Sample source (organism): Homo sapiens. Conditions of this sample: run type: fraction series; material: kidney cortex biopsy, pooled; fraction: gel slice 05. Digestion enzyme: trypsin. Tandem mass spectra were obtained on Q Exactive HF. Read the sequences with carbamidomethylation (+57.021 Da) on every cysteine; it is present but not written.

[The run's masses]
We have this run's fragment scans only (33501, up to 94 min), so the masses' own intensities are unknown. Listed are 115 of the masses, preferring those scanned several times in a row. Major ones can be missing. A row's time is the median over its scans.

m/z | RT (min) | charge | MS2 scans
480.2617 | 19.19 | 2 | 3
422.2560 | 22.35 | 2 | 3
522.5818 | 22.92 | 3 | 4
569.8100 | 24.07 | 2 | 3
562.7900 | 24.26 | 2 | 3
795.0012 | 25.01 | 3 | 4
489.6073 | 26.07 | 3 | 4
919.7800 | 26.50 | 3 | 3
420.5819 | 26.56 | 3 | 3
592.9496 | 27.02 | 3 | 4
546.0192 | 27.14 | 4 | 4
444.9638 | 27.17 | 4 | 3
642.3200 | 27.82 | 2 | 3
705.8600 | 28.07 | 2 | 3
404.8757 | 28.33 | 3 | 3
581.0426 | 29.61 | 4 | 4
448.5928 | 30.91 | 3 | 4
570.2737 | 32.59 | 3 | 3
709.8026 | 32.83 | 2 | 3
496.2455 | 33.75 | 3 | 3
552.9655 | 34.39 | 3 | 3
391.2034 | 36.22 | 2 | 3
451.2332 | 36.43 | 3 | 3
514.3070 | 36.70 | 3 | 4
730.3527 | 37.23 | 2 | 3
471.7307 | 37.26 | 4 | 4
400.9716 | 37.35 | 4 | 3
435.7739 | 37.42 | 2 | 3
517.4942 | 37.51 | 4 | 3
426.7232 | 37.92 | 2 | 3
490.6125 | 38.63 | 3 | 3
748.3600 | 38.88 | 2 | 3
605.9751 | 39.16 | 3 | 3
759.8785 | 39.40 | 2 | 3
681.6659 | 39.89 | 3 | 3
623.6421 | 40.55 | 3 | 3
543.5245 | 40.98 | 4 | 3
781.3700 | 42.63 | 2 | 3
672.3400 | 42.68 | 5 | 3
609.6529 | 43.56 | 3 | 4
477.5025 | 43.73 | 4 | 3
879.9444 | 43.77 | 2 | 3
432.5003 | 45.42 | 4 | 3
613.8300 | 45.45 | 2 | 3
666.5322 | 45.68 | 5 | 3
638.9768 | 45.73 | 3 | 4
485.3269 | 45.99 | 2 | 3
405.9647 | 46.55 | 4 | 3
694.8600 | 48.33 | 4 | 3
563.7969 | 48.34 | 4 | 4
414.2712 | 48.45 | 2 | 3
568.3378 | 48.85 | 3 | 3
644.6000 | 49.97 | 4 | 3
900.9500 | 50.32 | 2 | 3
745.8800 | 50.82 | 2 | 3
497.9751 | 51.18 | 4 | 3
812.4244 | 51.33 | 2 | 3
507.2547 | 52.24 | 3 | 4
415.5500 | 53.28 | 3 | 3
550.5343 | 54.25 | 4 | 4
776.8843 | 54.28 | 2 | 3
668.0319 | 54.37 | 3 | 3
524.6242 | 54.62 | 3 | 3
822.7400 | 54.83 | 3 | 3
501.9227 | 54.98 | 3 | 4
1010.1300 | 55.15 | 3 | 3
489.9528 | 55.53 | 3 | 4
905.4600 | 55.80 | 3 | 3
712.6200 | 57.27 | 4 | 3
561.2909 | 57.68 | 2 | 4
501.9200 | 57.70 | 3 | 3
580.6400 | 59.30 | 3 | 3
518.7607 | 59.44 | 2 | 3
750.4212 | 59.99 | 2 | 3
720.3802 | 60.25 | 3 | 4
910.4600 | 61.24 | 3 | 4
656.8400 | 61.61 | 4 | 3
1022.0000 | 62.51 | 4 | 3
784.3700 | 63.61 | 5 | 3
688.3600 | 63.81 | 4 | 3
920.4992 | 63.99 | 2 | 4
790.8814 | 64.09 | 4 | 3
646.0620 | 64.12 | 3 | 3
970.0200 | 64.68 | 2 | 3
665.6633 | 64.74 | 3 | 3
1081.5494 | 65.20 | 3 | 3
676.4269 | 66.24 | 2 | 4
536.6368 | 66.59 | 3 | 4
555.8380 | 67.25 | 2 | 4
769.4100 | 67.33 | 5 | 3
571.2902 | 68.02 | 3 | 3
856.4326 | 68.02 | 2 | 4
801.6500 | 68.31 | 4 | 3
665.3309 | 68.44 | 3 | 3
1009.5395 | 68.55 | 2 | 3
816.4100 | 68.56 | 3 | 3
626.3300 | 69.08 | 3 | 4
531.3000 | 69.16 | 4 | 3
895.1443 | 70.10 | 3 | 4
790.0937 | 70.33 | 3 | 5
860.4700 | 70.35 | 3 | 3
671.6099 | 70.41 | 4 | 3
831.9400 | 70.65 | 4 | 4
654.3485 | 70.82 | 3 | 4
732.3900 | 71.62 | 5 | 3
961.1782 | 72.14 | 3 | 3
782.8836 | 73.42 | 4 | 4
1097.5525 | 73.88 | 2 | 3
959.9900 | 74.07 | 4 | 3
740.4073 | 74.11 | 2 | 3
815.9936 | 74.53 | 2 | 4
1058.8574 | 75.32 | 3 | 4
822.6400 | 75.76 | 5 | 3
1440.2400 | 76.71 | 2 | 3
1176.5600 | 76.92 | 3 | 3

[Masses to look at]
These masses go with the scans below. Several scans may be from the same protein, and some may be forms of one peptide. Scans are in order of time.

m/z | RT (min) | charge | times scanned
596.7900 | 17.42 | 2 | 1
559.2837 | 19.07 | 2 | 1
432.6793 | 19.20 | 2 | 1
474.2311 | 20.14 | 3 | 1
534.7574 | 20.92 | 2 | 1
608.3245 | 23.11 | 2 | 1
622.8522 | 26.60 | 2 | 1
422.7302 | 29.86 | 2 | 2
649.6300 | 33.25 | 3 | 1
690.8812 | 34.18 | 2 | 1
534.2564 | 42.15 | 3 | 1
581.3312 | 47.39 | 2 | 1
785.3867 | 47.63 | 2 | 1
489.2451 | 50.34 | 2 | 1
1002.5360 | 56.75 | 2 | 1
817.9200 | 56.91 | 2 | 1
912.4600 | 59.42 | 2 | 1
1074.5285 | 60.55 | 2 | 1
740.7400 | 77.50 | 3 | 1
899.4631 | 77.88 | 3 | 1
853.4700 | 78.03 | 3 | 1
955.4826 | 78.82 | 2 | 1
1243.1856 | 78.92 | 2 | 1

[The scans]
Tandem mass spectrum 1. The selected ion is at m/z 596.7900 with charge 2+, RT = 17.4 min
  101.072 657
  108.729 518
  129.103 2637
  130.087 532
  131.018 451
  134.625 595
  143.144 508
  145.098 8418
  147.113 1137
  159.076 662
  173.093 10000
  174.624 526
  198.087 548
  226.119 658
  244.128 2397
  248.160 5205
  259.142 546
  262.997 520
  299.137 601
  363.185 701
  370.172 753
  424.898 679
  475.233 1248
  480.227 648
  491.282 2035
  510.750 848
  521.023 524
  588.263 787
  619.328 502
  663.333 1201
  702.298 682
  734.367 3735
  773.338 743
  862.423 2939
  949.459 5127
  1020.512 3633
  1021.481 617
Ranking:
1) TAASGAAGDKDTK (fairly confident)
Fragment assignments: 147.113 is y1, 248.160 is y2, 363.185 is y3, 491.282 is y4, 663.333 is y6, 734.367 is y7, 862.423 is y9, 949.459 is y10, 475.233 is y10++, 1020.512 is y11, 510.750 is y11++, 173.093 is b2, 244.128 is b3, 702.298 is b9, 129.103 is y1-H2O, 130.087 is y1-NH3, 226.119 is b3-H2O, 370.172 is b5-H2O, 145.098 is a2, 159.076 is internal AS

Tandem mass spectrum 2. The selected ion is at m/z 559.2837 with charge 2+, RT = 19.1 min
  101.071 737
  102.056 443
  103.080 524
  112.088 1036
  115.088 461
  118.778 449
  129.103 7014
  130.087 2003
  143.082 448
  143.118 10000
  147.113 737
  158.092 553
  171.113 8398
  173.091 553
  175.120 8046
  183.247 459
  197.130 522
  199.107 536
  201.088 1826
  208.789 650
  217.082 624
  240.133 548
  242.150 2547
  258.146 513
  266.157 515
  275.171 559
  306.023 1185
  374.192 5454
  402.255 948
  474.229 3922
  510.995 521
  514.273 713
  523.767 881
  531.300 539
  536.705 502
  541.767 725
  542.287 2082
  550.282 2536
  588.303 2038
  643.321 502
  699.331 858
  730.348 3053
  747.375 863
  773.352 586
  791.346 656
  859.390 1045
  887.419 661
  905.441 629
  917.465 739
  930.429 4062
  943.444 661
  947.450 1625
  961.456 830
Ranking:
1) AVAESEEARR (confident)
Fragment assignments: 175.120 is y1, 402.255 is y3, 531.300 is y4, 747.375 is y6, 374.192 is y6++, 947.450 is y8, 474.229 is y8++, 523.767 is y9++, 171.113 is b2, 242.150 is b3, 943.444 is b9, 158.092 is y1-NH3, 514.273 is y4-NH3, 643.321 is y5-NH3, 730.348 is y6-NH3, 859.390 is y7-NH3, 930.429 is y8-NH3, 143.118 is a2, 550.282 is precursor-H2O++, 173.091 is internal AE-CO, 201.088 is internal AE, 217.082 is internal ES, 102.056 is imm. E, 112.088 is imm. R-NH3

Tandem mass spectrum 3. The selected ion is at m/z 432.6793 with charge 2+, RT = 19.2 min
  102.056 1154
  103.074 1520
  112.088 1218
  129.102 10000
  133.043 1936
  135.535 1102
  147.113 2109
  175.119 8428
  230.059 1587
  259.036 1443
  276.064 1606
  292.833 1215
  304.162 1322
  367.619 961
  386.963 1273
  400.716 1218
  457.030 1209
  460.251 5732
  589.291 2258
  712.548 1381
Ranking:
1) CDEGVER (confident)
Fragment assignments: 175.119 is y1, 304.162 is y2, 460.251 is y4, 589.291 is y5, 276.064 is b2, 133.043 is a1, 102.056 is imm. E, 112.088 is imm. R-NH3

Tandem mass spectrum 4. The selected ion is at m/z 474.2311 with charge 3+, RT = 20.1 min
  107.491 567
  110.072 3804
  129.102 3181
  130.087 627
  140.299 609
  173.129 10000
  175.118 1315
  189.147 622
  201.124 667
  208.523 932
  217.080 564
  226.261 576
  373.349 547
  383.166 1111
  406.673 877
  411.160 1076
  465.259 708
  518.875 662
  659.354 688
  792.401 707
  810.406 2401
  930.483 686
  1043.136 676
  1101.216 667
Ranking: no peptide assigned

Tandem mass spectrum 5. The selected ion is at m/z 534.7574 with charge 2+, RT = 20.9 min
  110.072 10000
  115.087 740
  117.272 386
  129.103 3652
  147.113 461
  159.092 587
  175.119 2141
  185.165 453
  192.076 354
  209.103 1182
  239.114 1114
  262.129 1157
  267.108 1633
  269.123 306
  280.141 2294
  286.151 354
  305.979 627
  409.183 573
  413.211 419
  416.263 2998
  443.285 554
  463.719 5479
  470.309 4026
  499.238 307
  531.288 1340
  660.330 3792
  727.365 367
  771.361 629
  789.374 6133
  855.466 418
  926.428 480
Ranking:
1) AAHEEDLQR (confident)
Fragment assignments: 175.119 is y1, 416.263 is y3, 531.288 is y4, 660.330 is y5, 789.374 is y6, 926.428 is y7, 463.719 is y7++, 499.238 is y8++, 280.141 is b3, 409.183 is b4, 286.151 is y2-NH3, 771.361 is y6-H2O, 262.129 is b3-H2O, 115.087 is a2, 209.103 is internal AH, 239.114 is internal HE-CO, 267.108 is internal HE, 110.072 is imm. H

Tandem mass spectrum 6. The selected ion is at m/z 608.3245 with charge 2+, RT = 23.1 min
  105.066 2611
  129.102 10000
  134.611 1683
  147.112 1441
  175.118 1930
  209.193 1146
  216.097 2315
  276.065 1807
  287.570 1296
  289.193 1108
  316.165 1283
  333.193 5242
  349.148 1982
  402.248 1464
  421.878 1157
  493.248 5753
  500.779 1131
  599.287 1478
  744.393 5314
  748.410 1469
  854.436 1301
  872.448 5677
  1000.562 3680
Ranking:
1) SQKQNIDINR (confident)
Fragment assignments: 175.118 is y1, 402.248 is y3, 744.393 is y6, 872.448 is y7, 1000.562 is y8, 500.779 is y8++, 216.097 is b2, 854.436 is y7-H2O

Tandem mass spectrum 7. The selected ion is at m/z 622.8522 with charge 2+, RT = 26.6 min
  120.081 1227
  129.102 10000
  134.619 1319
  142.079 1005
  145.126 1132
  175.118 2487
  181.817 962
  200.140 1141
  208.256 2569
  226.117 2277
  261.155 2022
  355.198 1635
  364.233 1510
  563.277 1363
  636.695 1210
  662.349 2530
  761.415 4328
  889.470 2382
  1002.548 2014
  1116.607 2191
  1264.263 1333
Ranking:
1) KNLQVVETSAR (confident)
Fragment assignments: 175.118 is y1, 563.277 is y5, 662.349 is y6, 761.415 is y7, 889.470 is y8, 1002.548 is y9, 1116.607 is y10, 226.117 is b2-NH3

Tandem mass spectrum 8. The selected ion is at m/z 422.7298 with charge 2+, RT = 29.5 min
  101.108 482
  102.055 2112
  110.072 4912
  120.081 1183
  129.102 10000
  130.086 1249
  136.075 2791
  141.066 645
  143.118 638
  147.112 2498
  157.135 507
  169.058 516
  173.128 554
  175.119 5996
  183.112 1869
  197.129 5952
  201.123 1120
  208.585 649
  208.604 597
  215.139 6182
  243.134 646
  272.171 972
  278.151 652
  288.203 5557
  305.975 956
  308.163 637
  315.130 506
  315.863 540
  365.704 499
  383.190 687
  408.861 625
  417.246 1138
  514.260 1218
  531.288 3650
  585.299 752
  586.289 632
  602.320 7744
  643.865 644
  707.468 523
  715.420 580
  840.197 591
Ranking:
1) ELANELR (tentative)
2) ELANEIR (tentative)
These differ only by I and L, which have the same mass.
Fragment assignments (best match): 175.119 is y1, 288.203 is y2, 417.246 is y3, 531.288 is y4, 602.320 is y5, 243.134 is b2, 514.260 is y4-NH3, 585.299 is y5-NH3, 102.055 is a1, 215.139 is a2, 315.130 is internal ANE

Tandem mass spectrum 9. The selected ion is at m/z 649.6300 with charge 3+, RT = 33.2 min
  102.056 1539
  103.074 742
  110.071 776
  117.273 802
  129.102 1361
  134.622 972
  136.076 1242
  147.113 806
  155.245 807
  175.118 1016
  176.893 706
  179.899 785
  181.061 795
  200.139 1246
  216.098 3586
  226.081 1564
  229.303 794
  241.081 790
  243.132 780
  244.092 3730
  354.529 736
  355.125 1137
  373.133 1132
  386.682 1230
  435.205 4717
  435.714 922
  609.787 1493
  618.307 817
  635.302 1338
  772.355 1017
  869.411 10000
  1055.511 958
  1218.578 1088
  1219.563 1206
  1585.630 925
Ranking:
1) NEEENIYSVPHDSTQGK (confident)
Fragment assignments: 147.113 is y1, 635.302 is y6, 772.355 is y7, 386.682 is y7++, 869.411 is y8, 435.205 is y8++, 1055.511 is y10, 1218.578 is y11, 609.787 is y11++, 244.092 is b2, 373.133 is b3, 129.102 is y1-H2O, 226.081 is b2-H2O, 355.125 is b3-H2O, 216.098 is a2, 102.056 is imm. E, 110.071 is imm. H, 136.076 is imm. Y

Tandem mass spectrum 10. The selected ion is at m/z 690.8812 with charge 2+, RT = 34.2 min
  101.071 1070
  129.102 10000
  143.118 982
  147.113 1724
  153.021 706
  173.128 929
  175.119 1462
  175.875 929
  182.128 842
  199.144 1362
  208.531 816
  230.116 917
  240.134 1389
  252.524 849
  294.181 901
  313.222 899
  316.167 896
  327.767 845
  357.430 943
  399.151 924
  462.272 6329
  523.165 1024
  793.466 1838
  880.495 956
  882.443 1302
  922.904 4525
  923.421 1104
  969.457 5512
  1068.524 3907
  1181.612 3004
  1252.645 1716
Ranking:
1) KALVSSESYLQR (confident)
Fragment assignments: 175.119 is y1, 882.443 is y7, 969.457 is y8, 1068.524 is y9, 1181.612 is y10, 1252.645 is y11, 313.222 is b3, 182.128 is b2-H2O, 101.071 is imm. Q

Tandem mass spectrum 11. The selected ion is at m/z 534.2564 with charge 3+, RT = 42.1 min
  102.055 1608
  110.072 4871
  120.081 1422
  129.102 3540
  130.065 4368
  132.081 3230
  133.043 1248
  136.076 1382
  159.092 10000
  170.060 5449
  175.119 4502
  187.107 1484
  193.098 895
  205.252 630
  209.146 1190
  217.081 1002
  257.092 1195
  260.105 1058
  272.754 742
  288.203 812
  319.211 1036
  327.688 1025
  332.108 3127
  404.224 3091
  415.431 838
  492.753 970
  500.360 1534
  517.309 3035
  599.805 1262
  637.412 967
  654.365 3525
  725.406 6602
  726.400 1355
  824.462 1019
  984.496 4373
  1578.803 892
Ranking:
1) WSEDVCVAHLTQR (confident)
Fragment assignments: 175.119 is y1, 404.224 is y3, 517.309 is y4, 654.365 is y5, 327.688 is y5++, 725.406 is y6, 824.462 is y7, 984.496 is y8, 492.753 is y8++, 599.805 is y10++, 217.081 is internal SE, 260.105 is internal VC, 332.108 is internal SED, 102.055 is imm. E, 110.072 is imm. H, 133.043 is imm. C(cam), 159.092 is imm. W

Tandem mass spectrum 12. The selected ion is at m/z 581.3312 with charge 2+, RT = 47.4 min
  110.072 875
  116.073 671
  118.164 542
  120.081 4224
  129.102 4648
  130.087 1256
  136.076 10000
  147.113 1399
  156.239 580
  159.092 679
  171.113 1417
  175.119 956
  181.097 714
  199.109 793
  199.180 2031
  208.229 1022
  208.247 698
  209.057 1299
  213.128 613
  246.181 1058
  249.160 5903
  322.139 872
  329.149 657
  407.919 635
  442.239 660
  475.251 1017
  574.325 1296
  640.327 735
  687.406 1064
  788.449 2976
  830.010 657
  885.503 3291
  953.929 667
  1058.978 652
Ranking:
1) YLPTIVNDVK (confident)
Fragment assignments: 147.113 is y1, 246.181 is y2, 574.325 is y5, 788.449 is y7, 885.503 is y8, 475.251 is b4, 687.406 is b6, 129.102 is y1-H2O, 130.087 is y1-NH3, 249.160 is a2, 171.113 is internal PT-CO, 181.097 is internal PT-H2O, 199.109 is internal PT, 640.327 is internal PTIVND, 136.076 is imm. Y

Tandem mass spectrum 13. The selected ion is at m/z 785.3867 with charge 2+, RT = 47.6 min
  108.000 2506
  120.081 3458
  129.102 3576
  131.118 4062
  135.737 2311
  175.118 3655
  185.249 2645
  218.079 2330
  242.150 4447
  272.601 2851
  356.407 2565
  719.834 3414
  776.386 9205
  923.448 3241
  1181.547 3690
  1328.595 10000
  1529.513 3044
Ranking:
1) IQFGNSFSNSEALR (fairly confident)
Fragment assignments: 175.118 is y1, 776.386 is y7, 923.448 is y8, 1181.547 is y11, 242.150 is b2, 719.834 is y13-H2O++, 120.081 is imm. F

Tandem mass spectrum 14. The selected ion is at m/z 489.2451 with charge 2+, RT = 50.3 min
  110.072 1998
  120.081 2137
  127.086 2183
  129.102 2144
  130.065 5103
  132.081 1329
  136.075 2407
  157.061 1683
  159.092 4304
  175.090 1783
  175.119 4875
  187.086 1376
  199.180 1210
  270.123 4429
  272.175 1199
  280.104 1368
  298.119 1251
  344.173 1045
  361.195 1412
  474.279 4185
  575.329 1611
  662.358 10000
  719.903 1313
Ranking:
1) EWSTIWR (confident)
Fragment assignments: 175.119 is y1, 361.195 is y2, 474.279 is y3, 575.329 is y4, 662.358 is y5, 344.173 is y2-NH3, 298.119 is b2-H2O, 159.092 is imm. W

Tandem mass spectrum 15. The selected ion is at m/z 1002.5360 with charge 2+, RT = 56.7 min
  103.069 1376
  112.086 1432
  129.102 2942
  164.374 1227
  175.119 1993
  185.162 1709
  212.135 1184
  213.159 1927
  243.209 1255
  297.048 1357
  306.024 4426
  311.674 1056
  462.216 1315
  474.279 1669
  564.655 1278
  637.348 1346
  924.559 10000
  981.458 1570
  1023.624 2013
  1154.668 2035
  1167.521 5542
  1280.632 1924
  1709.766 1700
Ranking:
1) IMESFKNMVPQQALVIR (fairly confident)
Fragment assignments: 175.119 is y1, 924.559 is y8, 1023.624 is y9, 1154.668 is y10, 981.458 is b8, 112.086 is imm. R-NH3

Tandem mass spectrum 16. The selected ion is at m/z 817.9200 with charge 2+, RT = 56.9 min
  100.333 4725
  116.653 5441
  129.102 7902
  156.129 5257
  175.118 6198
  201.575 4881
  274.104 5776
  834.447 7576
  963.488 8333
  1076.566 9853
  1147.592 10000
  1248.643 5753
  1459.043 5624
Ranking:
1) SGELTALEFSASPGLR (fairly confident)
Fragment assignments: 175.118 is y1, 834.447 is y8, 963.488 is y9, 1076.566 is y10, 1147.592 is y11, 1248.643 is y12, 274.104 is b3

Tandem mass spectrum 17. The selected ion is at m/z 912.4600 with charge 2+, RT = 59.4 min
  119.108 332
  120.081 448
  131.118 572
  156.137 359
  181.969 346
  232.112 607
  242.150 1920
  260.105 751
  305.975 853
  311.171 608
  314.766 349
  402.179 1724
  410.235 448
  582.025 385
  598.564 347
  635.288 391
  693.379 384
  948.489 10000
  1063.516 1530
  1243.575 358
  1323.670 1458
Ranking:
1) LQCVFLDPASAGIGYGR (fairly confident)
Fragment assignments: 948.489 is y10, 1063.516 is y11, 1323.670 is y13, 242.150 is b2, 402.179 is b3, 232.112 is internal CV-CO, 260.105 is internal CV, 120.081 is imm. F

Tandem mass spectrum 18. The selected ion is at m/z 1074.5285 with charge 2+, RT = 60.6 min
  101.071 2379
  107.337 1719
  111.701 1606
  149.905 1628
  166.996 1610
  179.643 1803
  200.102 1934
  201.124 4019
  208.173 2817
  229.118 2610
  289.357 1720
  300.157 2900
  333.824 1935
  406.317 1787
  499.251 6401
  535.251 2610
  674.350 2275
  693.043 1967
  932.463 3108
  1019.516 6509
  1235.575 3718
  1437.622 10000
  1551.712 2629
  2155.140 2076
Ranking:
1) DLAQAVLSDSESGVQLSGSER (fairly confident)
Fragment assignments: 535.251 is y5, 932.463 is y9, 1019.516 is y10, 1235.575 is y12, 1437.622 is y14, 229.118 is b2, 300.157 is b3, 499.251 is b5, 201.124 is a2, 200.102 is internal AQ, 101.071 is imm. Q

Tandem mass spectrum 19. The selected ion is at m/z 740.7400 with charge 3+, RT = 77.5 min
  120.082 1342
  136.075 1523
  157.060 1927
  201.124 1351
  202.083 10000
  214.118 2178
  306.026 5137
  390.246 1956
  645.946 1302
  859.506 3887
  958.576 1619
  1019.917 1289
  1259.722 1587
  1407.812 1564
Ranking:
1) SNVNVDLAFSTLVQLIDKSR at M+1 (leaning)
2) SNVN[Deamidated]VDLAFSTLVQLIDKSR (doubtful)
The extra dalton could be deamidation or an isotope peak.
Fragment assignments (best match): 390.246 is y3, 859.506 is y7, 958.576 is y8, 1259.722 is y11, 202.083 is b2, 214.118 is internal NV, 120.082 is imm. F

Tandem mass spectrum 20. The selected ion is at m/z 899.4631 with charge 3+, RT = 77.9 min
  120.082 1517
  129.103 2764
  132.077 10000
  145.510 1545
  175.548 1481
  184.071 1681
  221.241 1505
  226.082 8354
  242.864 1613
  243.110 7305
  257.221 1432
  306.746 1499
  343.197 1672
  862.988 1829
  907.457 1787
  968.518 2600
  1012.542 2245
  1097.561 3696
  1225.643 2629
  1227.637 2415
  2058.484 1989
Ranking:
1) NQSETLNWLSNAIKEFGFSGLNVK (tentative)
Fragment assignments: 968.518 is y9, 1097.561 is y10, 1225.643 is y11, 1012.542 is y18++, 1227.637 is y22++, 243.110 is b2, 129.103 is y1-H2O, 343.197 is y3-NH3, 226.082 is b2-NH3, 120.082 is imm. F

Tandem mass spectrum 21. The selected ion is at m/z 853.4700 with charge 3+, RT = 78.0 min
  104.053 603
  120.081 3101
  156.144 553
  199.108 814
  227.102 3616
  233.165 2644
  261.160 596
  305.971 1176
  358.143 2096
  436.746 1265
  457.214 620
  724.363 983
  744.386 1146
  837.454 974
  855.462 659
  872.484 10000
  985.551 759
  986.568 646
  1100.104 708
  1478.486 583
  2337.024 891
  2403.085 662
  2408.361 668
Ranking:
1) FIPEMVGPILEMTLIPETELRK at M+2 (tentative)
Fragment assignments: 872.484 is y7, 436.746 is y7++, 261.160 is b2, 855.462 is y7-NH3, 233.165 is a2, 199.108 is internal PE-CO, 227.102 is internal PE, 358.143 is internal PEM, 457.214 is internal PEMV, 104.053 is imm. M, 120.081 is imm. F

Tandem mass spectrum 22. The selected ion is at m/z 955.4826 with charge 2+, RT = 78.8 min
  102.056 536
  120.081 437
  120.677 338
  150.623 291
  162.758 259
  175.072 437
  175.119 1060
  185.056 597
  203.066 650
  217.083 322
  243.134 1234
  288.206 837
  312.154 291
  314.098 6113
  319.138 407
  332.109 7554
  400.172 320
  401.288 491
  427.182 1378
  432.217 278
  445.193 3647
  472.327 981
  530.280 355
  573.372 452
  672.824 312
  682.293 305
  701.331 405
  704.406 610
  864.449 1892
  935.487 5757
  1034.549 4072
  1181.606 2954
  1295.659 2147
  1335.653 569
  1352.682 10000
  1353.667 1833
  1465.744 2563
Ranking:
1) DSELIGNFVACMTAILR (confident)
Fragment assignments: 175.119 is y1, 288.206 is y2, 401.288 is y3, 472.327 is y4, 573.372 is y5, 704.406 is y6, 864.449 is y7, 935.487 is y8, 1034.549 is y9, 1181.606 is y10, 1295.659 is y11, 1352.682 is y12, 1465.744 is y13, 203.066 is b2, 332.109 is b3, 445.193 is b4, 1335.653 is y12-NH3, 185.056 is b2-H2O, 314.098 is b3-H2O, 427.182 is b4-H2O, 175.072 is a2, 217.083 is internal SE, 243.134 is internal EL, 319.138 is internal GNF, 102.056 is imm. E, 120.081 is imm. F

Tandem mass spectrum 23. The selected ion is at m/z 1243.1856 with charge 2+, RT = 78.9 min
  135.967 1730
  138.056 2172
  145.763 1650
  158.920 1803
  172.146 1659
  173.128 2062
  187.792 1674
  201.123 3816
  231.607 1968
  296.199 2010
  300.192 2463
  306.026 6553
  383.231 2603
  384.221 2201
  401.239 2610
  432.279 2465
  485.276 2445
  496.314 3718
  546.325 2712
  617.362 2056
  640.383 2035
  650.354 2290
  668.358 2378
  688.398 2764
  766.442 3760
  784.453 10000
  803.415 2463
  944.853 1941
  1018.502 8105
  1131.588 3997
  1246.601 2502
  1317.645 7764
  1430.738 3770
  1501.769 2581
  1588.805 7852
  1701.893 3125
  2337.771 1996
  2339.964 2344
Ranking:
1) SLVTLGNVISALADLSQDAANTLAK (confident)
Fragment assignments: 432.279 is y4, 546.325 is y5, 617.362 is y6, 688.398 is y7, 803.415 is y8, 1018.502 is y10, 1131.588 is y11, 1246.601 is y12, 1317.645 is y13, 1430.738 is y14, 1501.769 is y15, 1588.805 is y16, 1701.893 is y17, 201.123 is b2, 300.192 is b3, 401.239 is b4, 784.453 is b8, 383.231 is b4-H2O, 496.314 is b5-H2O, 668.358 is b7-NH3, 766.442 is b8-H2O, 173.128 is a2, 384.221 is internal LGNV

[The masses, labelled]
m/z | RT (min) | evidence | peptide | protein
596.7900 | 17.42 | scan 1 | TAASGAAGDKDTK | CKAP5
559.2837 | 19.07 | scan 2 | AVAESEEARR | CROCC
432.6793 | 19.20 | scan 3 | CDEGVER | ARHGAP35
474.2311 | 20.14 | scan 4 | unknown | -
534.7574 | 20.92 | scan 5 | AAHEEDLQR | CROCC
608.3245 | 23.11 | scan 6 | SQKQNIDINR | DOCK1
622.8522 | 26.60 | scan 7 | KNLQVVETSAR | ARHGAP35
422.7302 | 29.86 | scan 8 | ELANELR (I or L uncertain) | ARHGAP35 (or a close relative)
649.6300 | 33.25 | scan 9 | NEEENIYSVPHDSTQGK | ARHGAP35
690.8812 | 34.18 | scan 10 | KALVSSESYLQR | ARHGEF5
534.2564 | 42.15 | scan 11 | WSEDVCVAHLTQR | DOCK1
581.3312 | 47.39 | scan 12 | YLPTIVNDVK | DOCK1
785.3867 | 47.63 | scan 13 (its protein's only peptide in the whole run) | IQFGNSFSNSEALR | CALCRL (rests on one peptide)
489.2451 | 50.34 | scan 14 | EWSTIWR | DOCK1
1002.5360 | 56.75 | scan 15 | IMESFKNMVPQQALVIR | ATP1A1 (or a close relative)
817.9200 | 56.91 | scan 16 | SGELTALEFSASPGLR | ARHGEF5
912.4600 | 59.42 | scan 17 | LQCVFLDPASAGIGYGR | ARHGAP35
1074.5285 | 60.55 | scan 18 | DLAQAVLSDSESGVQLSGSER | CROCC
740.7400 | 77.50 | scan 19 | SNVNVDLAFSTLVQLIDKSR at M+1 (uncertain) | ARHGAP35
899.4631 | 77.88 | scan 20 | NQSETLNWLSNAIKEFGFSGLNVK (uncertain) | CKAP5, if the peptide is right
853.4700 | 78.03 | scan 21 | FIPEMVGPILEMTLIPETELRK at M+2 (uncertain) | DOCK1, if the peptide is right
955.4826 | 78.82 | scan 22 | DSELIGNFVACMTAILR | DOCK1
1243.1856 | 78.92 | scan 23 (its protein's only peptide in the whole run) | SLVTLGNVISALADLSQDAANTLAK | KIF16B (rests on one peptide)

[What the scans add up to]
- Scans 2, 5 and 18: 3 peptides of Rootletin (CROCC, Q5TZA2). These scans cover residues 455-475, 989-997 and 1559-1568 of its 2017 residues.
- Scans 3, 7, 8, 9, 17 and 19: 6 peptides of Rho GTPase-activating protein 35 (ARHGAP35, Q9NRY4). These scans cover residues 202-208, 221-251, 611-617, 728-744 and 1099-1115 of its 1499 residues. 1 of the peptides could also come from a close relative.
- Scans 6, 11, 12, 14 and 22: 5 peptides of Dedicator of cytokinesis protein 1 (DOCK1, Q14185). These scans cover residues 98-104, 204-213, 800-809, 924-940 and 1249-1261 of its 1865 residues. Scan 21 may belong here too.
- Scans 10 and 16: 2 peptides of Rho guanine nucleotide exchange factor 5 (ARHGEF5, Q12774). These scans cover residues 1132-1143 and 1394-1409 of its 1597 residues.